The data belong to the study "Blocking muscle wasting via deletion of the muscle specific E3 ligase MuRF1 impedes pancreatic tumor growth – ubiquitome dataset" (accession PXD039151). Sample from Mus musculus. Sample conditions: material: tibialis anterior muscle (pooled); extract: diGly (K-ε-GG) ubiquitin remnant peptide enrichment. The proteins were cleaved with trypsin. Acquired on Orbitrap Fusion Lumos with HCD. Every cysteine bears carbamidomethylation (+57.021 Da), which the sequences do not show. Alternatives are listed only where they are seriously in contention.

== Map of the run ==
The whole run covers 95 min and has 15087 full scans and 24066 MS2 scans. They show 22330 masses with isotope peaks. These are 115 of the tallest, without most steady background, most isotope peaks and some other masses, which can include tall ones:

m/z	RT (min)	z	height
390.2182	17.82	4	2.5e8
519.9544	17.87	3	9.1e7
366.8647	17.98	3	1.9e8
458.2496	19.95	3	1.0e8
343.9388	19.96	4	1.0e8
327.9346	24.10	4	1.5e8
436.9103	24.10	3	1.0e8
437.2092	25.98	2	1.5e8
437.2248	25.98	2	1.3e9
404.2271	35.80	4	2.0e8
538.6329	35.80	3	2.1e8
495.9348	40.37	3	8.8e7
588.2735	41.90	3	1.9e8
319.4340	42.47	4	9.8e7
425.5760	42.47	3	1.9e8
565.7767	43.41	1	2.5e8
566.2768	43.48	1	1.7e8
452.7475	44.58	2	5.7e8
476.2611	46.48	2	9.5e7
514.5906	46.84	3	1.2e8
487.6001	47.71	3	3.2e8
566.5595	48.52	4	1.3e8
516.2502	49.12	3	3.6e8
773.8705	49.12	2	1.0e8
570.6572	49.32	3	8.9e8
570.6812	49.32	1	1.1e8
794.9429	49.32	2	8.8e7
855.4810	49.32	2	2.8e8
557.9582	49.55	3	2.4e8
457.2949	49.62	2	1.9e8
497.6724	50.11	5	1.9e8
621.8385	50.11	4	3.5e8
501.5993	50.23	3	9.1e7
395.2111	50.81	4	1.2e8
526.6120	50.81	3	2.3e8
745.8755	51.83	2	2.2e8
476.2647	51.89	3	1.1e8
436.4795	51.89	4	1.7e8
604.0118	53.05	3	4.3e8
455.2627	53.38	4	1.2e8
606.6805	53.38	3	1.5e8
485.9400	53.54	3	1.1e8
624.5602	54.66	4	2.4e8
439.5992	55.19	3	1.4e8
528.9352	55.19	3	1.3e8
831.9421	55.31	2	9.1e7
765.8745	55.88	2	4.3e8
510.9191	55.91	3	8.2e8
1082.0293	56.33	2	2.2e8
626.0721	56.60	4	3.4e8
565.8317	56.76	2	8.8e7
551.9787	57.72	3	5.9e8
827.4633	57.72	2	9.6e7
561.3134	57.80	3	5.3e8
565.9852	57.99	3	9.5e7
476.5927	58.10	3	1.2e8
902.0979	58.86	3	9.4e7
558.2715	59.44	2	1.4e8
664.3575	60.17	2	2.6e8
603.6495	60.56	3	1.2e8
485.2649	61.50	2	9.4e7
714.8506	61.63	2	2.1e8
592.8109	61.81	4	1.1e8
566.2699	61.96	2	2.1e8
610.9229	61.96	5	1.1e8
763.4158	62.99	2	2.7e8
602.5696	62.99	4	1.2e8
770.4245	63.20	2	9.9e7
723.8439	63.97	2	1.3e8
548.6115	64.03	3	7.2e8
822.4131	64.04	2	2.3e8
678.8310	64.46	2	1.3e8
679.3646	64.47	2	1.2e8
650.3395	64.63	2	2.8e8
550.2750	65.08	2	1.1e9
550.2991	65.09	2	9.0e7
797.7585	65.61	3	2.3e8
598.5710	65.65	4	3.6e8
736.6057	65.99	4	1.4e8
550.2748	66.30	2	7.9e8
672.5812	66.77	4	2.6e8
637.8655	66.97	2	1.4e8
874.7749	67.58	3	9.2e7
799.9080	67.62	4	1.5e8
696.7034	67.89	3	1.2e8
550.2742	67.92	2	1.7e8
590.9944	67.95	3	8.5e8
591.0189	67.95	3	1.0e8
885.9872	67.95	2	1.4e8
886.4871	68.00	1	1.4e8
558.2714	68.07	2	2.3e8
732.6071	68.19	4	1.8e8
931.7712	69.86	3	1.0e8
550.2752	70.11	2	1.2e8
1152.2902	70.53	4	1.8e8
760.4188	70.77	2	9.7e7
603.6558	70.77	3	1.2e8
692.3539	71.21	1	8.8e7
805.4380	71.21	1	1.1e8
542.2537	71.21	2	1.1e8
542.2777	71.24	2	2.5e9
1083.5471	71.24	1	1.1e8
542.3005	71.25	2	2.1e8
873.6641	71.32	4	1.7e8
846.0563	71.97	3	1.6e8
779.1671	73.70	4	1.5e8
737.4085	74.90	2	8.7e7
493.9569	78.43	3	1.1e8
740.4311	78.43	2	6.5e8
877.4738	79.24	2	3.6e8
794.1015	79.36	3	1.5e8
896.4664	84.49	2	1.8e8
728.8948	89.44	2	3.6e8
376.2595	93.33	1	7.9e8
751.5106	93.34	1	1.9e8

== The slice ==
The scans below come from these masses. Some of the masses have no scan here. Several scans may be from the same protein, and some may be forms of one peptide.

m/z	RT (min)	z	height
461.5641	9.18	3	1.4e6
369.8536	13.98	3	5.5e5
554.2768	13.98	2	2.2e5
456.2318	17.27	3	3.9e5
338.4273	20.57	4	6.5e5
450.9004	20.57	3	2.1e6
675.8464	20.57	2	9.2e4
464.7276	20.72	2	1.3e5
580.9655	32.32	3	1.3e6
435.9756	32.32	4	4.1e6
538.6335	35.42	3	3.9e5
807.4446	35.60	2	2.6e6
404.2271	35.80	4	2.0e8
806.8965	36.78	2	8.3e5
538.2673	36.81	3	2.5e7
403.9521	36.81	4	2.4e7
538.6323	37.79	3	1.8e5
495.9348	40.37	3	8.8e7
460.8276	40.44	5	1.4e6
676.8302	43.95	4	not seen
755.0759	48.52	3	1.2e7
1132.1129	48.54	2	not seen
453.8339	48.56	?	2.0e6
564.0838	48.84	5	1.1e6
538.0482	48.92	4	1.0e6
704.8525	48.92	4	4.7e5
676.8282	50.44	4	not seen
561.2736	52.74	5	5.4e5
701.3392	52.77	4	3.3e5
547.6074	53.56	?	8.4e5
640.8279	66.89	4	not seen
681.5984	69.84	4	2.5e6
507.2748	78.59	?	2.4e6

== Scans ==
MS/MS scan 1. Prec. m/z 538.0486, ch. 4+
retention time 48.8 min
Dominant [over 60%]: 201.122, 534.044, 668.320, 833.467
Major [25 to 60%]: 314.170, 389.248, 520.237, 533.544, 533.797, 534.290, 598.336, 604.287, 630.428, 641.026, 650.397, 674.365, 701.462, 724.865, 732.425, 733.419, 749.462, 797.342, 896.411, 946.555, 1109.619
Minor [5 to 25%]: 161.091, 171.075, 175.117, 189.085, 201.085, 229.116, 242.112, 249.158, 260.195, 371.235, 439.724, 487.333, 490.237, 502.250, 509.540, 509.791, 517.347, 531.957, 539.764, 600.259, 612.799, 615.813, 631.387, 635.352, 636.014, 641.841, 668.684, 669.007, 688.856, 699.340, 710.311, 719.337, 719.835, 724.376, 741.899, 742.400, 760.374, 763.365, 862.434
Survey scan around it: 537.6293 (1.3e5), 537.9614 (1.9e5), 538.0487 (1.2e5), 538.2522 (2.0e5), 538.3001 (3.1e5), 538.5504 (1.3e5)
Assignment: DLQHRLDEAEQLALKGGKK [about even]; alternatively DLQHRLDEAEQIALKGGKK [about even]
The I/L forms fit the peaks equally well.
From: Myosin-4 (Myh4, Q5SX39) (or a close relative)
What each peak is, taking the likeliest candidate: 201.122 a2, 229.116 b2, 389.248 y4, 439.724 b7²⁺, 517.347 y5, 533.544 p-H2O⁴⁺, 533.797 p-NH3⁴⁺, 534.044 p-NH3⁴⁺ iso1, 534.290 p-NH3⁴⁺ iso2, 539.764 b9²⁺, 598.336 y16³⁺, 604.287 b10²⁺, 630.428 y6, 641.026 y17³⁺, 668.320 b11²⁺, 701.462 y7, 724.865 b12²⁺, 741.899 y14-NH3²⁺, 742.400 y14-NH3²⁺ iso1, 760.374 b13²⁺

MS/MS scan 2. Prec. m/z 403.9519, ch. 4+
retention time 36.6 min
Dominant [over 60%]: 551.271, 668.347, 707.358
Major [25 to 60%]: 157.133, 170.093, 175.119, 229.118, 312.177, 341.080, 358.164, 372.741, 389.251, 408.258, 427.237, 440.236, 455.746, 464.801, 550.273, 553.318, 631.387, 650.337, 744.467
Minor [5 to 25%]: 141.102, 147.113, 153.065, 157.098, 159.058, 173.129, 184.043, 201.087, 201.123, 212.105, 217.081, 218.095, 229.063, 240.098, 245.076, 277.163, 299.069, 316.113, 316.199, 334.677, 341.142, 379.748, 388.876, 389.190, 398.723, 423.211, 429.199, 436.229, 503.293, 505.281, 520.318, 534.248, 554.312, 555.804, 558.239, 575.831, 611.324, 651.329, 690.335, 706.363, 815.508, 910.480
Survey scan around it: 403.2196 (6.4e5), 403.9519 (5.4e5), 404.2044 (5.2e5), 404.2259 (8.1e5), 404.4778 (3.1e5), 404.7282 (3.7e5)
Assignment: NMEQTVK[GG]DLQHR [almost certain]
From: Myosin-4 (Myh4, Q5SX39) (or a close relative)
What each peak is: 175.119 y1, 218.095 a2, 229.063 b2-NH3, 277.163 y4²⁺, 312.177 y2, 334.677 y5²⁺, 423.211 y3-NH3, 440.236 y3, 455.746 y6²⁺, 505.281 y7²⁺, 553.318 y4, 555.804 y8²⁺, 611.324 y9-NH3²⁺, 650.337 y5-H2O, 668.347 y5, 910.480 y6

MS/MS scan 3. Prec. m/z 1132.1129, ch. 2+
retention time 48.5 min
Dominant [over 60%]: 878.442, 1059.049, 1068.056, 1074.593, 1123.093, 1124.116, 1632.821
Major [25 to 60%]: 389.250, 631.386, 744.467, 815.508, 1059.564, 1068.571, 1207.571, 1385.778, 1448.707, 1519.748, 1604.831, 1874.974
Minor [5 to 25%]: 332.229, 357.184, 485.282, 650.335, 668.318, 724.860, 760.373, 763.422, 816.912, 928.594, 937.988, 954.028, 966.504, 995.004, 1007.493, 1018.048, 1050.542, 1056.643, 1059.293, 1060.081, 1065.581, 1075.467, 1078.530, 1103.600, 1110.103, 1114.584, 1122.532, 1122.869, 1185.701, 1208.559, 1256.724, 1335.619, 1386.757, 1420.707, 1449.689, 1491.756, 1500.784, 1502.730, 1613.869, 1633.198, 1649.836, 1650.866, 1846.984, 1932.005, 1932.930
Assignment: DLQHRLDEAEQLALK[GG]GGKK [about even]; alternatively DLQHRLDEAEQIALK[GG]GGKK [about even]
The I/L forms fit the peaks equally well.
From: Myosin-4 (Myh4, Q5SX39) (or a close relative)
What each peak is, taking the likeliest candidate: 332.229 y3, 357.184 internal K[GG]GG, 389.250 y4, 485.282 internal K[GG]GGK, 631.386 y5, 650.335 b5, 668.318 b11²⁺, 724.860 b12²⁺, 744.467 y6, 760.373 b13²⁺, 763.422 b6, 815.508 y7, 816.912 b14²⁺, 878.442 b7, 928.594 y8, 937.988 b15²⁺, 954.028 y16²⁺, 966.504 b16²⁺, 995.004 b17²⁺, 1007.493 b8, 1018.048 y17²⁺, 1050.542 b18-NH3²⁺, 1056.643 y9, 1059.049 b18²⁺, 1065.581 y18-H2O²⁺, 1074.593 y18²⁺, 1078.530 b9, 1123.093 p-H2O²⁺, 1185.701 y10, 1207.571 b10, 1256.724 y11, 1335.619 b11, 1385.778 y12, 1420.707 a12, 1448.707 b12, 1491.756 a13, 1500.784 y13, 1502.730 b13-NH3, 1519.748 b13, 1604.831 a14, 1613.869 y14, 1632.821 b14, 1874.974 b15, 1932.005 b16

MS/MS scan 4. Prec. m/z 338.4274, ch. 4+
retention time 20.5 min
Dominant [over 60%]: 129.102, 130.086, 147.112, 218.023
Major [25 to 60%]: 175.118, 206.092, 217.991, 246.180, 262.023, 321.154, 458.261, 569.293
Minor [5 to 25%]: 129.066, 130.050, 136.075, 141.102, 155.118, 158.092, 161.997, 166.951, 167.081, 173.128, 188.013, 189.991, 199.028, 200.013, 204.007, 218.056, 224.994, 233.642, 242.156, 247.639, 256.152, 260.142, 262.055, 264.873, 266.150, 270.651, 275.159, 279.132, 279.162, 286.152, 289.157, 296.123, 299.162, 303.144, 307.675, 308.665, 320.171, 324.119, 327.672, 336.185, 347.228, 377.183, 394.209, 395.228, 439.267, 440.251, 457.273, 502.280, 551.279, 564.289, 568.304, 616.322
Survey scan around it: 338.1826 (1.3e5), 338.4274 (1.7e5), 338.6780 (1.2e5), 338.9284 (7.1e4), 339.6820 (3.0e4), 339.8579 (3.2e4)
Assignment: MKK[GG]NMEQTVK [highly likely]; alternatively MK[GG]KNMEQTVK [less likely]
The peaks do not settle the modification site.
From: Myosin-4 (Myh4, Q5SX39) (or a close relative)
What each peak is, taking the likeliest candidate: 129.102 y1-H2O, 130.086 y1-NH3, 147.112 y1, 246.180 y2, 260.142 b2, 308.665 b4²⁺, 347.228 y3, 457.273 y4-H2O, 458.261 y4-NH3, 502.280 b3, 616.322 b4

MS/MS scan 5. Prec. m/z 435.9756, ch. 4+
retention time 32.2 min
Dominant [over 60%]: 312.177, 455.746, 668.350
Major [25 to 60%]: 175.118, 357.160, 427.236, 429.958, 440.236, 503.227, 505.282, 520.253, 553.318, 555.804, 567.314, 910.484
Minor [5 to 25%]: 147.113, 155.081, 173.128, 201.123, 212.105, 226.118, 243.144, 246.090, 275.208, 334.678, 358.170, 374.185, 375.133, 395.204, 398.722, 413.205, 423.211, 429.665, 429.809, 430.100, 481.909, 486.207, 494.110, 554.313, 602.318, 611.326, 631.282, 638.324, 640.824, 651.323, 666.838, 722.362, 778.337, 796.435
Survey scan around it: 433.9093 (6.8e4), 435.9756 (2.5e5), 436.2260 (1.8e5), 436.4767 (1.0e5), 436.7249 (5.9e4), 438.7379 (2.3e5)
Compared with scan 2, the neutral mass is about 128.09 Da heavier. Shared peaks include that scan's y3, y4, y5, y5²⁺, y6, y6²⁺, y7²⁺ and y8²⁺.
Assignment: KNMEQTVK[GG]DLQHR [almost certain]
From: Myosin-4 (Myh4, Q5SX39) (or a close relative)
What each peak is: 173.128 internal TV-CO, 175.118 y1, 201.123 internal TV, 212.105 y3-NH3²⁺, 226.118 b2-NH3, 243.144 b2, 246.090 internal NM, 312.177 y2, 334.678 y5²⁺, 357.160 b3-NH3, 358.170 internal K[GG]D, 374.185 b3, 375.133 internal NME, 423.211 y3-NH3, 440.236 y3, 455.746 y6²⁺, 486.207 b4-NH3, 503.227 b4, 505.282 y7²⁺, 553.318 y4, 555.804 y8²⁺, 611.326 y9-NH3²⁺, 631.282 b5, 651.323 b10²⁺, 668.350 y5, 910.484 y6

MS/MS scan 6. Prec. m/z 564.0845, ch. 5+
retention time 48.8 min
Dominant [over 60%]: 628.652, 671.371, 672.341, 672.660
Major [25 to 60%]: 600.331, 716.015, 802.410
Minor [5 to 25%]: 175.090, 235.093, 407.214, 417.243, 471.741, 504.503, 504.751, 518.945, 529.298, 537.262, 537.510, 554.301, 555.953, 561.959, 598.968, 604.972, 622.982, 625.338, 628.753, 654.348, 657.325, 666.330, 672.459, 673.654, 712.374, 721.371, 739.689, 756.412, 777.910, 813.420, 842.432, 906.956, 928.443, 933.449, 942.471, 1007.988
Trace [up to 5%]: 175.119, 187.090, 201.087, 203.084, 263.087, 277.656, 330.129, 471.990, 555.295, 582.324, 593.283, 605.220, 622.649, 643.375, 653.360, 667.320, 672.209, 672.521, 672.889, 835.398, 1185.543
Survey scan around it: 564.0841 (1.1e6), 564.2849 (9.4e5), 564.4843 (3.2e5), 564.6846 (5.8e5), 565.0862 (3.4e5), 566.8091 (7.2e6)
Assignment: KAITDAAMMAEELKKEQDTSAHLER [almost certain]
From: Myosin-4 (Myh4, Q5SX39) (or a close relative)
What each peak is: 175.090 internal AM-CO, 175.119 y1, 201.087 internal AE, 203.084 internal AM, 235.093 internal MM-CO, 263.087 internal MM, 277.656 y4²⁺, 330.129 internal AEE, 407.214 y7²⁺, 417.243 y3, 518.945 y13³⁺, 529.298 b5, 554.301 y4, 561.959 y14³⁺, 582.324 b6-H2O, 593.283 y10²⁺, 600.331 b6, 604.972 y15³⁺, 625.338 y5, 628.652 y16³⁺, 643.375 a7, 653.360 b7-H2O, 654.348 b7-NH3, 657.325 y11²⁺, 671.371 b7, 672.341 y17³⁺, 712.374 y6, 716.015 y18³⁺, 721.371 y12²⁺, 739.689 y19³⁺, 777.910 y13²⁺, 802.410 b8, 813.420 y7, 835.398 y22³⁺, 842.432 y14²⁺, 906.956 y15²⁺, 928.443 y8, 933.449 b9, 942.471 y16²⁺, 1007.988 y17²⁺, 1185.543 y10

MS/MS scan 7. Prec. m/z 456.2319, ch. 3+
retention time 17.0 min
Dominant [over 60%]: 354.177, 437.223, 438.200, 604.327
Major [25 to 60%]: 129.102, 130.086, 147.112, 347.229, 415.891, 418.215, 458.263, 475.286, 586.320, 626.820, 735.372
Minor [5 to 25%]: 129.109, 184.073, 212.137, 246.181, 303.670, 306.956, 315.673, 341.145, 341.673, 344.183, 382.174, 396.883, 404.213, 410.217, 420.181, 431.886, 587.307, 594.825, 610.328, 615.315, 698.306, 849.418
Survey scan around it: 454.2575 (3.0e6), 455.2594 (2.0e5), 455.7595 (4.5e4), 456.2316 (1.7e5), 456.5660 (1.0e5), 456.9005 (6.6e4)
Relative to scan 4, this peptide measures about 15.99 Da heavier. Shared peaks include that scan's y1, y2 and y3.
Assignment: M[Oxidation]K[GG]KNMEQTVK [about even]; alternatively M[Oxidation]KK[GG]NMEQTVK [less likely]
The peaks do not settle the modification site.
From: Myosin-4 (Myh4, Q5SX39) (or a close relative)
What each peak is, taking the likeliest candidate: 129.102 y1-H2O, 130.086 y1-NH3, 147.112 y1, 246.181 y2, 347.229 y3, 458.263 y4-NH3, 475.286 y4, 586.320 y5-H2O, 587.307 y5-NH3, 604.327 y5, 610.328 y9²⁺, 735.372 y6, 849.418 y7

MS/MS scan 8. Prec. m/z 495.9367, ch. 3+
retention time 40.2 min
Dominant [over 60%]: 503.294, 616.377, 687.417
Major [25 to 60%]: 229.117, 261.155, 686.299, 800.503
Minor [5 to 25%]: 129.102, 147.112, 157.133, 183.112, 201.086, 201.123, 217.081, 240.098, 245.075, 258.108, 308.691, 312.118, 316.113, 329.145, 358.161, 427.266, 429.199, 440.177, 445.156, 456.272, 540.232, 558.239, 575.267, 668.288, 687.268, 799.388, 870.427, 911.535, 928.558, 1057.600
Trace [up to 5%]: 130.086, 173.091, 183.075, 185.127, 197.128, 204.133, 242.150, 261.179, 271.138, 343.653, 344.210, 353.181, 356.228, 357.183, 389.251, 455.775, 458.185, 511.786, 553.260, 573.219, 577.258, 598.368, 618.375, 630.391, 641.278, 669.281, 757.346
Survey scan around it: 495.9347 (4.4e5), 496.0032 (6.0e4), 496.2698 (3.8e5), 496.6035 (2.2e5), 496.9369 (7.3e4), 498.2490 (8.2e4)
Assignment: LDEAEQLALK[GG]GGK [about even]; alternatively LDEAEQIALK[GG]GGK [about even]
The I/L forms fit the peaks equally well.
From: Myosin-4 (Myh4, Q5SX39) (or a close relative)
What each peak is, taking the likeliest candidate: 129.102 y1-H2O, 130.086 y1-NH3, 147.112 y1, 157.133 internal LA-CO, 173.091 internal EA-CO, 183.075 internal EA-H2O, 185.127 internal LA, 201.086 internal EA, 201.123 a2, 204.133 y2, 217.081 internal DE-CO, 229.117 b2, 240.098 internal EQ-H2O, 242.150 internal QL, 245.075 internal DE, 258.108 internal EQ, 261.155 y3, 308.691 y5²⁺, 316.113 internal DEA, 329.145 internal AEQ, 344.210 y6²⁺, 356.228 internal LK[GG], 358.161 b3, 427.266 internal ALK[GG], 429.199 b4, 445.156 internal DEAE, 456.272 y8-NH3²⁺, 458.185 internal EAEQ, 503.294 y4, 540.232 b5-H2O, 558.239 b5, 616.377 y5, 668.288 b6-H2O, 669.281 b6-NH3, 686.299 b6, 687.417 y6, 799.388 b7, 800.503 y7, 870.427 b8, 911.535 y8-NH3, 928.558 y8, 1057.600 y9

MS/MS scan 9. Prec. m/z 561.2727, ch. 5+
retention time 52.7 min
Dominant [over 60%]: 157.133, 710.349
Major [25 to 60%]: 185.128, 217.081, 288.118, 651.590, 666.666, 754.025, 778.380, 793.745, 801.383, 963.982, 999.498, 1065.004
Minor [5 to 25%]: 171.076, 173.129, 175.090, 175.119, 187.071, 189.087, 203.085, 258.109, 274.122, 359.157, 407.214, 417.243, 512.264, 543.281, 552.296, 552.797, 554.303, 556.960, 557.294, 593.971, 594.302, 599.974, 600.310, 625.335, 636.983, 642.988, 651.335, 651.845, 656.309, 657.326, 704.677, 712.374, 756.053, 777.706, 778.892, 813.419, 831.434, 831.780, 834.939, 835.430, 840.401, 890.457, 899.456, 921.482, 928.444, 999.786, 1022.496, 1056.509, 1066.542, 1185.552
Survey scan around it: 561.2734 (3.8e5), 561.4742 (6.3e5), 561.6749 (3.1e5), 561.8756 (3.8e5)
Against scan 6, the neutral mass is about 14.06 Da lighter. The peaks in common include scan 6's y4, y5, y6, y7, y7²⁺, y8, y10 and y11²⁺.
Assignment: AITDAAMMAEELK[GG]KEQDTSAHLER [highly likely]
From: Myosin-4 (Myh4, Q5SX39) (or a close relative)
What each peak is: 157.133 a2, 171.076 internal TS-H2O, 175.090 internal AM-CO, 175.119 y1, 185.128 b2, 187.071 internal DA, 189.087 internal TS, 203.085 internal AM, 217.081 internal TD, 258.109 internal EQ, 274.122 internal AAM, 288.118 internal TDA, 359.157 internal TDAA, 407.214 y7²⁺, 417.243 y3, 543.281 b6, 554.303 y4, 556.960 y13³⁺, 557.294 y13³⁺ iso1, 599.974 y14³⁺, 600.310 y14³⁺ iso1, 625.335 y5, 642.988 y15³⁺, 656.309 b7-H2O, 657.326 y11²⁺, 666.666 y16³⁺, 710.349 y17³⁺, 712.374 y6, 754.025 y18³⁺, 777.706 y19³⁺, 801.383 y20³⁺, 813.419 y7, 834.939 y13²⁺, 890.457 y14-H2O²⁺, 899.456 y14²⁺, 928.444 y8, 963.982 y15²⁺, 999.498 y16²⁺, 1056.509 y9, 1065.004 y17²⁺, 1185.552 y10

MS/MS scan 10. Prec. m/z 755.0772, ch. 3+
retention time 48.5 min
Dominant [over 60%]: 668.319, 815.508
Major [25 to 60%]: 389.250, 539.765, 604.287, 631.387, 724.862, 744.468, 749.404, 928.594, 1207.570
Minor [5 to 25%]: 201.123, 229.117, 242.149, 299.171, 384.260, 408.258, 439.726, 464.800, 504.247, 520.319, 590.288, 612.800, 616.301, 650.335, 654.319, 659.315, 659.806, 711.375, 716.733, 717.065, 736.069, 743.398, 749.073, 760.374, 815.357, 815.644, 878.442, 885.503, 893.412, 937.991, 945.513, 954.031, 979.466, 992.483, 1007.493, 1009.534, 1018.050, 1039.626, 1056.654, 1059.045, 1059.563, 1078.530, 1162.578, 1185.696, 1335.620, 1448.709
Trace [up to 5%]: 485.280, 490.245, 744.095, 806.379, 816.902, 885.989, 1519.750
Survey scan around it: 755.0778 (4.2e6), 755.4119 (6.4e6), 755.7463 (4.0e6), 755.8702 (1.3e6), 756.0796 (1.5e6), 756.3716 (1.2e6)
Assignment: DLQHRLDEAEQLALKGGK[GG]K [less likely]; alternatively DLQHRLDEAEQLALK[GG]GGKK [less likely]; alternatively DLQHRLDEAEQIALK[GG]GGKK [less likely]; alternatively DLQHRLDEAEQLALKGGKK[GG] [less likely]
From: Myosin-4 (Myh4, Q5SX39) (or a close relative)
What each peak is, taking the likeliest candidate: 201.123 a2, 229.117 b2, 242.149 internal LQ, 389.250 y2, 408.258 y7²⁺, 439.726 b7²⁺, 464.800 y8²⁺, 485.280 y4-H2O, 504.247 b8²⁺, 520.319 y9-NH3²⁺, 539.765 b9²⁺, 604.287 b10²⁺, 631.387 y5, 650.335 b5, 659.315 b11-H2O²⁺, 659.806 b11-NH3²⁺, 668.319 b11²⁺, 716.733 y18³⁺, 717.065 y18³⁺ iso1, 724.862 b12²⁺, 744.468 y6, 749.073 p-H2O³⁺, 749.404 p-NH3³⁺, 760.374 b13²⁺, 815.508 y7, 878.442 b7, 885.503 y15²⁺, 928.594 y8, 937.991 b17²⁺, 945.513 y16-NH3²⁺, 954.031 y16²⁺, 1007.493 b8, 1009.534 y17-NH3²⁺, 1018.050 y17²⁺, 1039.626 y9-NH3, 1056.654 y9, 1059.045 b18²⁺, 1078.530 b9, 1185.696 y10, 1207.570 b10, 1335.620 b11, 1448.709 b12, 1519.750 b13

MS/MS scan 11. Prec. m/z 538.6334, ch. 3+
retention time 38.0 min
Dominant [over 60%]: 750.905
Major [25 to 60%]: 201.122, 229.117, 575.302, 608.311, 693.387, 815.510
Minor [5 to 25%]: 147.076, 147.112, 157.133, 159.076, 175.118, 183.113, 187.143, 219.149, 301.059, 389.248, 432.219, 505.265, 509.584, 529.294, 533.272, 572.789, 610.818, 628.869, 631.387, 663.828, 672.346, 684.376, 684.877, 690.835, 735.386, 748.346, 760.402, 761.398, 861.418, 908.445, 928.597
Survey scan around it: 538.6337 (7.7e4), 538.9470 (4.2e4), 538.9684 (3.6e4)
Assignment: LDEAEQLALK[GG]GGKK [about even]; alternatively LDEAEQIALK[GG]GGKK [about even]; alternatively LDEAEQLALKGGK[GG]K [less likely]
From: Myosin-4 (Myh4, Q5SX39) (or a close relative)
What each peak is, taking the likeliest candidate: 147.112 y1, 201.122 a2, 229.117 b2, 389.248 y4, 628.869 y11²⁺, 631.387 y5, 684.376 y12-H2O²⁺, 684.877 y12-NH3²⁺, 693.387 y12²⁺, 750.905 y13²⁺, 815.510 y7, 928.597 y8

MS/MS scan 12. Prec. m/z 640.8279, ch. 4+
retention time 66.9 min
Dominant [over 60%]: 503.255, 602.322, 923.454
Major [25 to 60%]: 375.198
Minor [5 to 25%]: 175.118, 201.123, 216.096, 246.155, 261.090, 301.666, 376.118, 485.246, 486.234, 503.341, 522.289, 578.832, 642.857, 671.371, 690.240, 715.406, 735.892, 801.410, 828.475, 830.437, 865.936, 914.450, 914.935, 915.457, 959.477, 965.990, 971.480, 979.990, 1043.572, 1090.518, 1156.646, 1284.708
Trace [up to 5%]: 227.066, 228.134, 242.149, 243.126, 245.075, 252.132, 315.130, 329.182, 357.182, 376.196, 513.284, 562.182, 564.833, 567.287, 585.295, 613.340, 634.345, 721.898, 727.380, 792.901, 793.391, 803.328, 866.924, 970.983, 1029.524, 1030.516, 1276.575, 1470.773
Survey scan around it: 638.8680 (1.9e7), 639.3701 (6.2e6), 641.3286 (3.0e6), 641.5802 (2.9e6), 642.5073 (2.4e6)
Assignment: KKLETDISQIQGEMEDIVQEAR [almost certain]
From: Myosin-4 (Myh4, Q5SX39) (or a close relative)
What each peak is: 175.118 y1, 201.123 internal IS, 216.096 internal SQ, 227.066 internal ED-H2O, 228.134 internal VQ, 242.149 internal QI, 243.126 y4-H2O²⁺, 245.075 internal ED, 246.155 y2, 252.132 y4²⁺, 261.090 internal EM, 301.666 y5²⁺, 315.130 internal QGE, 329.182 internal ISQ, 357.182 y3-H2O, 375.198 y3, 376.118 internal MED, 485.246 y4-H2O, 486.234 y4-NH3, 503.255 y4, 513.284 b9-H2O²⁺, 522.289 b9²⁺, 578.832 b10²⁺, 585.295 y5-NH3, 602.322 y5, 634.345 b11-NH3²⁺, 642.857 b11²⁺, 671.371 b12²⁺, 715.406 b6, 727.380 b13-NH3²⁺, 735.892 b13²⁺, 792.901 b14-NH3²⁺, 801.410 b14²⁺, 828.475 b7, 830.437 y7, 865.936 b15²⁺, 866.924 y15²⁺, 914.450 b16-H2O²⁺, 914.935 b16-NH3²⁺, 923.454 b16²⁺, 959.477 y8, 970.983 b17-H2O²⁺, 971.480 b17-NH3²⁺, 979.990 b17²⁺, 1029.524 b18²⁺, 1043.572 b9, 1090.518 y9, 1156.646 b10, 1276.575 y11, 1284.708 b11, 1470.773 b13

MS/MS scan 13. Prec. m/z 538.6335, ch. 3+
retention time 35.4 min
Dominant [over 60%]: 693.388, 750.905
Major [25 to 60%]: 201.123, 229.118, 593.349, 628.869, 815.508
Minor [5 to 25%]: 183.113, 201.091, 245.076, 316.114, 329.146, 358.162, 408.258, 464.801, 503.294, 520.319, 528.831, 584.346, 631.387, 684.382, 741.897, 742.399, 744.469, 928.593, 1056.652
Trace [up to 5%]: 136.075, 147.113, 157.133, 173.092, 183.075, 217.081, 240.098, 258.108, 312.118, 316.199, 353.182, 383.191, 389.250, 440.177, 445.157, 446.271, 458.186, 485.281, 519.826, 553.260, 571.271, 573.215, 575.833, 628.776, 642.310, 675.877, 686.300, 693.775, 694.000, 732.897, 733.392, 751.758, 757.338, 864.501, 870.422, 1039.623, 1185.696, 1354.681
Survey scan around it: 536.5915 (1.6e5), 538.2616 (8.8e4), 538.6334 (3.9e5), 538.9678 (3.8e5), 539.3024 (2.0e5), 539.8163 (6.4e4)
Assignment: LDEAEQLALKGGK[GG]K [about even]; alternatively LDEAEQIALKGGK[GG]K [about even]
The I/L forms fit the peaks equally well.
From: Myosin-4 (Myh4, Q5SX39) (or a close relative)
What each peak is, taking the likeliest candidate: 147.113 y1, 201.123 a2, 217.081 internal DE-CO, 229.118 b2, 240.098 internal EQ-H2O, 245.076 internal DE, 258.108 internal EQ, 316.114 internal DEA, 316.199 y5²⁺, 329.146 internal AEQ, 358.162 b3, 389.250 y2, 408.258 y7²⁺, 445.157 internal DEAE, 446.271 y3, 458.186 internal EAEQ, 464.801 y8²⁺, 485.281 y4-H2O, 503.294 y4, 520.319 y9-NH3²⁺, 528.831 y9²⁺, 584.346 y10-H2O²⁺, 593.349 y10²⁺, 628.869 y11²⁺, 631.387 y5, 684.382 y12-H2O²⁺, 686.300 b6, 693.388 y12²⁺, 741.897 y13-H2O²⁺, 742.399 y13-NH3²⁺, 744.469 y6, 750.905 y13²⁺, 815.508 y7, 870.422 b8, 928.593 y8, 1039.623 y9-NH3, 1056.652 y9, 1185.696 y10

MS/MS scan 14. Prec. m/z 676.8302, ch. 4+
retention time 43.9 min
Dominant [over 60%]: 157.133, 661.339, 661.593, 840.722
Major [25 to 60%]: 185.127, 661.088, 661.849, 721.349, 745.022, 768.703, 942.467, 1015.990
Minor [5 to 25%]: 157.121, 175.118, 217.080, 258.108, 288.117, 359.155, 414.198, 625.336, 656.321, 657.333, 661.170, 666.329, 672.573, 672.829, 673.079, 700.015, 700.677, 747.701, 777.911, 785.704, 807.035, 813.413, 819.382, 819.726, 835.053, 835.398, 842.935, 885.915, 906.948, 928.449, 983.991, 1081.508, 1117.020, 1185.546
Compared with scan 9, the neutral mass is about 98.04 Da lighter. The peaks in common include scan 9's b2, y1, y5, y7, y8, y10 and y11²⁺. Shifted by that mass, divided by the ion's charge: scan 9's y17²⁺ to 1015.990, y18³⁺ to 721.349, y19³⁺ to 745.022, y20³⁺ to 768.703.
Assignment: AITDAAMM[Oxidation]AEELKKEQDTSAHLER [highly likely]; alternatively AITDAAM[Oxidation]MAEELKKEQDTSAHLER [less likely]
The peaks do not settle the modification site.
From: Myosin-4 (Myh4, Q5SX39) (or a close relative)
What each peak is, taking the likeliest candidate: 157.133 a2, 175.118 y1, 185.127 b2, 217.080 internal TD, 258.108 internal EQ, 288.117 internal TDA, 359.155 internal TDAA, 625.336 y5, 657.333 y11²⁺, 672.573 p-NH3⁴⁺, 672.829 p-NH3⁴⁺ iso1, 673.079 p-NH3⁴⁺ iso2, 721.349 y18³⁺, 745.022 y19³⁺, 768.703 y20³⁺, 777.911 y13²⁺, 807.035 y21³⁺, 813.413 y7, 840.722 y22³⁺, 906.948 y15²⁺, 928.449 y8, 942.467 y16²⁺, 983.991 y17-CH4SO²⁺, 1015.990 y17²⁺, 1081.508 y18²⁺, 1117.020 y19²⁺, 1185.546 y10

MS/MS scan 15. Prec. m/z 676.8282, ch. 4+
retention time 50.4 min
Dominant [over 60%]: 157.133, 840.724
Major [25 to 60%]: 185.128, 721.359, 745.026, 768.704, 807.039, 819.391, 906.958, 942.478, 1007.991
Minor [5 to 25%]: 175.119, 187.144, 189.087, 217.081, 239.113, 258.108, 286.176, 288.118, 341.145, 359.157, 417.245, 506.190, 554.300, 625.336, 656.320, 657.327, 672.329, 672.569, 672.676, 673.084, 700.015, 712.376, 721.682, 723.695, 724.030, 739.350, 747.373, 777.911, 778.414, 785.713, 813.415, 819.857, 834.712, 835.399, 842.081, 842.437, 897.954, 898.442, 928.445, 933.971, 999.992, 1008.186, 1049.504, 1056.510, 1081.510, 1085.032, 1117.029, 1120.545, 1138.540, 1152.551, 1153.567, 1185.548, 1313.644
The same precursor as scan 14, but 6 min later. A modification may sit on another residue here, which would move the fragments between the two sites. Shared peaks include scan 14's y15²⁺, y16²⁺, y18²⁺, y19²⁺, y19³⁺, y20³⁺, y21³⁺ and y22³⁺.
Assignment: AITDAAM[Oxidation]MAEELKKEQDTSAHLER [highly likely]; alternatively AITDAAMM[Oxidation]AEELKKEQDTSAHLER [less likely]
The peaks do not settle the modification site.
From: Myosin-4 (Myh4, Q5SX39) (or a close relative)
What each peak is, taking the likeliest candidate: 157.133 a2, 175.119 y1, 185.128 b2, 189.087 internal TS, 217.081 internal TD, 258.108 internal EQ, 286.176 b3, 288.118 internal TDA, 359.157 internal TDAA, 417.245 y3, 554.300 y4, 625.336 y5, 657.327 y11²⁺, 672.329 y17³⁺, 672.569 p-NH3⁴⁺, 712.376 y6, 721.359 y12²⁺, 745.026 y19³⁺, 768.704 y20³⁺, 777.911 y13²⁺, 778.414 y13²⁺ iso1, 807.039 y21³⁺, 813.415 y7, 840.724 y22³⁺, 842.437 y14²⁺, 897.954 y15-H2O²⁺, 898.442 y15-NH3²⁺, 906.958 y15²⁺, 928.445 y8, 933.971 y16-NH3²⁺, 942.478 y16²⁺, 1007.991 y17²⁺, 1056.510 y9, 1081.510 y18²⁺, 1085.032 y19-CH4SO²⁺, 1117.029 y19²⁺, 1120.545 y20-CH4SO²⁺, 1152.551 y20²⁺, 1185.548 y10, 1313.644 y11

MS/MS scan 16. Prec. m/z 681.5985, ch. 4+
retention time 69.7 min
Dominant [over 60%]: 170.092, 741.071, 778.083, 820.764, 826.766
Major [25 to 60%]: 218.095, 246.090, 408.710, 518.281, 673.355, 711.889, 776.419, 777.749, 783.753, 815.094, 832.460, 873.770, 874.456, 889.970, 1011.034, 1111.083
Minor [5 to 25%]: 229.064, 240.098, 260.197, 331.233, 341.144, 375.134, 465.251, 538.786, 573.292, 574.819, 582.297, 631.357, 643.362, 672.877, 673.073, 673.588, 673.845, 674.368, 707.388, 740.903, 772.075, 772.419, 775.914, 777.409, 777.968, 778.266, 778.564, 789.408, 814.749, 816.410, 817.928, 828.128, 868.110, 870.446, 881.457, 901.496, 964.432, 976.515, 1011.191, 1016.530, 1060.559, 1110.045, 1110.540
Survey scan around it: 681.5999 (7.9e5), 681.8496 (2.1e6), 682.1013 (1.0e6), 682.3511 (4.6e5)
Compared with scan 2, the neutral mass is about 1110.59 Da heavier. Shifted by that mass, divided by the ion's charge: scan 2's y4²⁺ to 832.460 (y14²⁺ here), y5²⁺ to 889.970 (y15²⁺ here), y6²⁺ to 1011.034 (y16²⁺ here), y7²⁺ to 1060.559 (y17²⁺ here), y8²⁺ to 1111.083 (y18²⁺ here).
Assignment: NMEQTVK[GG]DLQHRLDEAEQLALK [almost certain]
From: Myosin-4 (Myh4, Q5SX39) (or a close relative)
What each peak is: 218.095 a2, 229.064 b2-NH3, 246.090 b2, 260.197 y2, 331.233 y3, 375.134 b3, 643.362 y11²⁺, 674.368 y16³⁺, 707.388 y17³⁺, 711.889 y12²⁺, 741.071 y18³⁺, 775.914 y13²⁺, 776.419 y13²⁺ iso1, 783.753 y19³⁺, 826.766 y20³⁺, 832.460 y14²⁺, 870.446 y21³⁺, 881.457 y15-NH3²⁺, 889.970 y15²⁺, 901.496 y8, 1011.034 y16²⁺, 1016.530 y9, 1060.559 y17²⁺, 1111.083 y18²⁺

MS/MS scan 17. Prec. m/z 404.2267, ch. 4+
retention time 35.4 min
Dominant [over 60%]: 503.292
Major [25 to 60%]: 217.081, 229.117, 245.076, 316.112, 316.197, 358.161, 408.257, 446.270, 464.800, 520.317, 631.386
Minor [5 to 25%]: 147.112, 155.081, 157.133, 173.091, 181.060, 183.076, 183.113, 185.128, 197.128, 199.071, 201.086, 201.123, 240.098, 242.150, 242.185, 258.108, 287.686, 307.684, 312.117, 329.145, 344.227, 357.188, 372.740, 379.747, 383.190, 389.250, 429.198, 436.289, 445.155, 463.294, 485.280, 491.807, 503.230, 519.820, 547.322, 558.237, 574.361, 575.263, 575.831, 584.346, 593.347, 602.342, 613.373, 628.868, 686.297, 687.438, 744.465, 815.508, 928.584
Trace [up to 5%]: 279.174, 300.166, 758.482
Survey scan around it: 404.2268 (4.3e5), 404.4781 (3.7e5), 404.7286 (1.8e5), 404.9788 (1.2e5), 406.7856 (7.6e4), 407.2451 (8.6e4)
Assignment: LDEAEQLALKGGK[GG]K [about even]; alternatively LDEAEQIALKGGK[GG]K [about even]
The I/L forms fit the peaks equally well.
From: Myosin-4 (Myh4, Q5SX39) (or a close relative)
What each peak is, taking the likeliest candidate: 147.112 y1, 157.133 internal LA-CO, 173.091 internal EA-CO, 183.076 internal EA-H2O, 185.128 internal LA, 201.086 internal EA, 201.123 a2, 217.081 internal DE-CO, 229.117 b2, 240.098 internal EQ-H2O, 242.150 internal QL, 242.185 internal LK, 245.076 internal DE, 258.108 internal EQ, 300.166 internal GK[GG], 307.684 y5-NH3²⁺, 316.112 internal DEA, 316.197 y5²⁺, 329.145 internal AEQ, 357.188 internal GGK[GG], 358.161 b3, 372.740 y6²⁺, 389.250 y2, 408.257 y7²⁺, 429.198 b4, 445.155 internal DEAE, 446.270 y3, 464.800 y8²⁺, 485.280 y4-H2O, 503.292 y4, 520.317 y9-NH3²⁺, 558.237 b5, 584.346 y10-H2O²⁺, 593.347 y10²⁺, 628.868 y11²⁺, 631.386 y5, 686.297 b6, 744.465 y6, 815.508 y7, 928.584 y8

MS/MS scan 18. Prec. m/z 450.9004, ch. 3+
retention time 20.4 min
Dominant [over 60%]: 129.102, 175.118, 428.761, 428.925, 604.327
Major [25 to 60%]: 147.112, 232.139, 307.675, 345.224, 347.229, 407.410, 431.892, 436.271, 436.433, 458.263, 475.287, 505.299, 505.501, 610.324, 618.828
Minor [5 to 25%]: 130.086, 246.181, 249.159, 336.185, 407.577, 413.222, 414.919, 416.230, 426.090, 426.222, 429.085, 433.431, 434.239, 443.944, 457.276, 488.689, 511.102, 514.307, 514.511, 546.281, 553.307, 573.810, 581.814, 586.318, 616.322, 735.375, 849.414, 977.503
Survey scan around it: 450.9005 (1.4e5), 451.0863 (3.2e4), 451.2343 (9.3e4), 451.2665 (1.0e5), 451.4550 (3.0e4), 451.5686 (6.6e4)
Same neutral mass as scan 4, at another charge and at about the same time. A modification may sit on another residue here, which would move the fragments between the two sites. The peaks in common include that scan's b4, y1, y2 and y3.
Assignment: MK[GG]KNMEQTVK [about even]; alternatively MKK[GG]NMEQTVK [about even]
The peaks do not settle the modification site.
From: Myosin-4 (Myh4, Q5SX39) (or a close relative)
What each peak is, taking the likeliest candidate: 129.102 y1-H2O, 130.086 y1-NH3, 147.112 y1, 246.181 y2, 347.229 y3, 457.276 y4-H2O, 458.263 y4-NH3, 475.287 y4, 586.318 y5-H2O, 604.327 y5, 610.324 y9²⁺, 616.322 b4, 735.375 y6, 849.414 y7, 977.503 y8

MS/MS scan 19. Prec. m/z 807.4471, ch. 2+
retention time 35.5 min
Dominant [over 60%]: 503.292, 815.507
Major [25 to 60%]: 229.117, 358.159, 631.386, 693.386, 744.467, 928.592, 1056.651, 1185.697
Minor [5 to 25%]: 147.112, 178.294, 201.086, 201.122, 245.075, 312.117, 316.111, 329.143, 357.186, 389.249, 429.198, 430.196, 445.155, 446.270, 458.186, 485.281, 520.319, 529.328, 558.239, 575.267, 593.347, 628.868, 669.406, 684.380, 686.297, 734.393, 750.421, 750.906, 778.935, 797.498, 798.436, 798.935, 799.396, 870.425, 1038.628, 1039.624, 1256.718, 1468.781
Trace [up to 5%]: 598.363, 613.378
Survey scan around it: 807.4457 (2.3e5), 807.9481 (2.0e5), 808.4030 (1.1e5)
Assignment: LDEAEQLALKGGK[GG]K [about even]; alternatively LDEAEQIALKGGK[GG]K [about even]
The I/L forms fit the peaks equally well.
From: Myosin-4 (Myh4, Q5SX39) (or a close relative)
What each peak is, taking the likeliest candidate: 147.112 y1, 201.086 internal EA, 201.122 a2, 229.117 b2, 245.075 internal DE, 316.111 internal DEA, 329.143 internal AEQ, 357.186 internal GGK[GG], 358.159 b3, 389.249 y2, 429.198 b4, 445.155 internal DEAE, 446.270 y3, 458.186 internal EAEQ, 485.281 y4-H2O, 503.292 y4, 520.319 y9-NH3²⁺, 558.239 b5, 593.347 y10²⁺, 628.868 y11²⁺, 631.386 y5, 684.380 y12-H2O²⁺, 686.297 b6, 693.386 y12²⁺, 734.393 b13²⁺, 744.467 y6, 750.906 y13²⁺, 798.436 p-H2O²⁺, 798.935 p-NH3²⁺, 799.396 b7, 815.507 y7, 870.425 b8, 928.592 y8, 1039.624 y9-NH3, 1056.651 y9, 1185.697 y10, 1256.718 y11

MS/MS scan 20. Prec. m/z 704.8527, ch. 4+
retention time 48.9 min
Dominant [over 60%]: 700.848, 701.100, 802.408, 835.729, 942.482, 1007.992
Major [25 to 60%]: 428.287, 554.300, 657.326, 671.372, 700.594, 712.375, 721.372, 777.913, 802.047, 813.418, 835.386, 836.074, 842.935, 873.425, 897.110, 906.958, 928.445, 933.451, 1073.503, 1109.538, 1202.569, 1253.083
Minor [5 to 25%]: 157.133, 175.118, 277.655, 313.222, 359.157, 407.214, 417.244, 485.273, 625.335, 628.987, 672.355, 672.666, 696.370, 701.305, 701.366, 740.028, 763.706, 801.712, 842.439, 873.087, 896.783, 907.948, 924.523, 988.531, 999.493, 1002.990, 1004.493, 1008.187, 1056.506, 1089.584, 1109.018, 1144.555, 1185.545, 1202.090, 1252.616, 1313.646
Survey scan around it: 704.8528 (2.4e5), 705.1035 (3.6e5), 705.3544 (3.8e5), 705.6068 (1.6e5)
The same neutral mass as scan 6, in a different charge state and at about the same time. Shared peaks include that scan's y11²⁺, y12²⁺, y13²⁺, y14²⁺, y15²⁺, y16²⁺, y17²⁺ and y22³⁺.
Assignment: KAITDAAMMAEELKKEQDTSAHLER [almost certain]
From: Myosin-4 (Myh4, Q5SX39) (or a close relative)
What each peak is: 175.118 y1, 277.655 y4²⁺, 313.222 b3, 359.157 internal TDAA, 407.214 y7²⁺, 417.244 y3, 554.300 y4, 625.335 y5, 657.326 y11²⁺, 671.372 b7, 700.594 p-NH3⁴⁺, 700.848 p-NH3⁴⁺ iso1, 701.100 p-NH3⁴⁺ iso2, 712.375 y6, 721.372 y12²⁺, 777.913 y13²⁺, 801.712 y21³⁺, 802.047 y21³⁺ iso1, 802.408 b8, 813.418 y7, 835.386 y22³⁺, 842.439 y14²⁺, 842.935 y14²⁺ iso1, 873.087 y23³⁺, 873.425 y23³⁺ iso1, 896.783 y24³⁺, 897.110 y24³⁺ iso1, 906.958 y15²⁺, 928.445 y8, 933.451 b9, 942.482 y16²⁺, 999.493 y17-NH3²⁺, 1004.493 b10, 1007.992 y17²⁺, 1056.506 y9, 1073.503 y18²⁺, 1109.018 y19²⁺, 1144.555 y20²⁺, 1185.545 y10, 1313.646 y11

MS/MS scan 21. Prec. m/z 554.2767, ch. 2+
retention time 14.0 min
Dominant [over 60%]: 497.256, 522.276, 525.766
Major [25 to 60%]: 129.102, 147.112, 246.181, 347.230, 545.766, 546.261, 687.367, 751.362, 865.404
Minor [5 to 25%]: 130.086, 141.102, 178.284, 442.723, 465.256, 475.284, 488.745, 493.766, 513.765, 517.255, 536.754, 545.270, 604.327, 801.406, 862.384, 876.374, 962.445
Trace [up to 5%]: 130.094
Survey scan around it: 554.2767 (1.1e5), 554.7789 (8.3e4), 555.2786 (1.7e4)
Compared with scan 4, this peptide measures about 243.14 Da lighter. The peaks in common include scan 4's y1, y2 and y3.
Assignment: K[GG]NM[Oxidation]EQTVK [almost certain]
From: Myosin-4 (Myh4, Q5SX39) (or a close relative)
What each peak is: 129.102 y1-H2O, 130.086 y1-NH3, 147.112 y1, 246.181 y2, 347.230 y3, 475.284 y4, 522.276 p-CH4SO²⁺, 545.270 p-H2O²⁺, 545.766 p-NH3²⁺, 604.327 y5, 687.367 y6-CH4SO, 751.362 y6, 801.406 y7-CH4SO, 865.404 y7

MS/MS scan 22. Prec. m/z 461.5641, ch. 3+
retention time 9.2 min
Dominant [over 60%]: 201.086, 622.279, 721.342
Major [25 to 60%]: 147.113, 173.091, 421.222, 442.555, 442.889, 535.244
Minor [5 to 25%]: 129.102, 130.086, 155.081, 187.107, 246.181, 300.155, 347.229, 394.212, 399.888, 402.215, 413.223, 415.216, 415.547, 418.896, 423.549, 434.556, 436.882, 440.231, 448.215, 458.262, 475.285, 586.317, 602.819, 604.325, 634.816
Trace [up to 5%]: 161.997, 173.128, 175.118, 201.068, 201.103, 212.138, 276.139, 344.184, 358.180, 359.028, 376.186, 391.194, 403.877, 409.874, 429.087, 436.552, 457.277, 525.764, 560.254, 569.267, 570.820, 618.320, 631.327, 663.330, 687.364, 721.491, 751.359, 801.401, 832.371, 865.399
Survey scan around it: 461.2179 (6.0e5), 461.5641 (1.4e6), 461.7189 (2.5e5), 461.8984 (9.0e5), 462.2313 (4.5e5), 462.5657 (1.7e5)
Against scan 4, the neutral mass is about 31.99 Da heavier. Shared peaks include scan 4's y1, y2 and y3.
Assignment: M[Oxidation]KK[GG]NM[Oxidation]EQTVK [more likely than not]; alternatively M[Oxidation]K[GG]KNM[Oxidation]EQTVK [less likely]
The peaks do not settle the modification site.
From: Myosin-4 (Myh4, Q5SX39) (or a close relative)
What each peak is, taking the likeliest candidate: 129.102 y1-H2O, 130.086 y1-NH3, 147.113 y1, 212.138 b2-CH4SO, 246.181 y2, 276.139 b2, 344.184 y6-CH4SO²⁺, 347.229 y3, 376.186 y6²⁺, 440.231 p-CH4SO³⁺, 457.277 y4-H2O, 458.262 y4-NH3, 475.285 y4, 560.254 b8-H2O²⁺, 586.317 y5-H2O, 604.325 y5, 618.320 y9²⁺, 687.364 y6-CH4SO, 751.359 y6, 865.399 y7
Likely also present: AEVSSGSER [z=2] - 175.118 y1, 201.086 b2, 300.155 b3, 391.194 y3, 448.215 y4, 535.244 y5, 622.279 y6, 721.342 y7

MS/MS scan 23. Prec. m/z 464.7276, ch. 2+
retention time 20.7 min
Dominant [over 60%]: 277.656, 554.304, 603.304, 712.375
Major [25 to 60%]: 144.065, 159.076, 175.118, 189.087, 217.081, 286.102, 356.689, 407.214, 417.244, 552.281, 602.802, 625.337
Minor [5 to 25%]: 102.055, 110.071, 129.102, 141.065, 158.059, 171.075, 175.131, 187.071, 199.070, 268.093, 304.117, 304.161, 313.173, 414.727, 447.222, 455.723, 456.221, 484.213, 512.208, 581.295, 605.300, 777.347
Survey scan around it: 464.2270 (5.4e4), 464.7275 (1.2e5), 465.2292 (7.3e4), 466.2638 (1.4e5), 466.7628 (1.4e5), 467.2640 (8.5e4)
Compared with scan 20, the neutral mass is about 1887.94 Da lighter. Recurring here: scan 20's y1, y3, y4, y4²⁺, y5, y6 and y7²⁺.
Assignment: DTSAHLER [almost certain]
From: Myosin-4 (Myh4, Q5SX39) (or a close relative)
What each peak is: 102.055 immonium E, 110.071 immonium H, 141.065 internal SA-H2O, 159.076 internal SA, 175.118 y1, 189.087 a2, 199.070 b2-H2O, 217.081 b2, 277.656 y4²⁺, 286.102 b3-H2O, 304.161 y2, 313.173 y5²⁺, 356.689 y6²⁺, 407.214 y7²⁺, 417.244 y3, 455.723 p-H2O²⁺, 484.213 a5, 512.208 b5, 554.304 y4, 625.337 y5, 712.375 y6

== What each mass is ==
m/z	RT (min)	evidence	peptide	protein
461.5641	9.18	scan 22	M[Oxidation]KK[GG]NM[Oxidation]EQTVK (site uncertain)	Myh4 (or a close relative)
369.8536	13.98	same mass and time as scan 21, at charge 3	K[GG]NM[Oxidation]EQTVK	Myh4 (or a close relative)
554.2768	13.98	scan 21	K[GG]NM[Oxidation]EQTVK	Myh4 (or a close relative)
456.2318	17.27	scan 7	M[Oxidation]K[GG]KNMEQTVK (site uncertain)	Myh4 (or a close relative)
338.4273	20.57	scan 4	MKK[GG]NMEQTVK (site uncertain)	Myh4 (or a close relative)
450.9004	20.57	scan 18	MK[GG]KNMEQTVK (site uncertain)	Myh4 (or a close relative)
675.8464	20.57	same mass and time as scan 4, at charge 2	MKK[GG]NMEQTVK (site uncertain)	Myh4 (or a close relative)
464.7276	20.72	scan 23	DTSAHLER	Myh4 (or a close relative)
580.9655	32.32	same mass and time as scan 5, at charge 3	KNMEQTVK[GG]DLQHR	Myh4 (or a close relative)
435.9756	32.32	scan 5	KNMEQTVK[GG]DLQHR	Myh4 (or a close relative)
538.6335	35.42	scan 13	LDEAEQLALKGGK[GG]K (I or L uncertain)	Myh4 (or a close relative)
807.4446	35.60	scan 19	LDEAEQLALKGGK[GG]K (I or L uncertain)	Myh4 (or a close relative)
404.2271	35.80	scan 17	LDEAEQLALKGGK[GG]K (I or L uncertain)	Myh4 (or a close relative)
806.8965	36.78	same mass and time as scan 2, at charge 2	NMEQTVK[GG]DLQHR	Myh4 (or a close relative)
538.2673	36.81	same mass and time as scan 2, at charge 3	NMEQTVK[GG]DLQHR	Myh4 (or a close relative)
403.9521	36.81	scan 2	NMEQTVK[GG]DLQHR	Myh4 (or a close relative)
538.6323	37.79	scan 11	LDEAEQLALK[GG]GGKK (site uncertain)	Myh4 (or a close relative)
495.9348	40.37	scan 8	LDEAEQLALK[GG]GGK (I or L uncertain)	Myh4 (or a close relative)
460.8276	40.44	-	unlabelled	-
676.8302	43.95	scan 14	AITDAAMM[Oxidation]AEELKKEQDTSAHLER (site uncertain)	Myh4 (or a close relative)
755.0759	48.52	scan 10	DLQHRLDEAEQLALKGGK[GG]K (site uncertain)	Myh4 (or a close relative)
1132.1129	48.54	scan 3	DLQHRLDEAEQLALK[GG]GGKK (I or L uncertain)	Myh4 (or a close relative)
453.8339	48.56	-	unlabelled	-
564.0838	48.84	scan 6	KAITDAAMMAEELKKEQDTSAHLER	Myh4 (or a close relative)
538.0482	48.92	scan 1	DLQHRLDEAEQLALKGGKK (I or L uncertain)	Myh4 (or a close relative)
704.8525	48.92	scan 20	KAITDAAMMAEELKKEQDTSAHLER	Myh4 (or a close relative)
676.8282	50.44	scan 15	AITDAAM[Oxidation]MAEELKKEQDTSAHLER (site uncertain)	Myh4 (or a close relative)
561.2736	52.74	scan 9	AITDAAMMAEELK[GG]KEQDTSAHLER	Myh4 (or a close relative)
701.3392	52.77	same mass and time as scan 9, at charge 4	AITDAAMMAEELK[GG]KEQDTSAHLER	Myh4 (or a close relative)
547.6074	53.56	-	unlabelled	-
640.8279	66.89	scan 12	KKLETDISQIQGEMEDIVQEAR	Myh4 (or a close relative)
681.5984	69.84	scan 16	NMEQTVK[GG]DLQHRLDEAEQLALK	Myh4 (or a close relative)
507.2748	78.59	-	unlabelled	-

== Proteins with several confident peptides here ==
- Scans 1, 2, 3, 4, 5, 6, 7, 8, 9, 10, 11, 12, 13, 14, 15, 16, 17, 18, 19, 20, 21, 22 and 23: 12 peptides of Myosin-4 (Myh4, Q5SX39). These scans cover residues 1732-1753 and 1761-1814 of its 1939 residues. Each could also come from a close relative.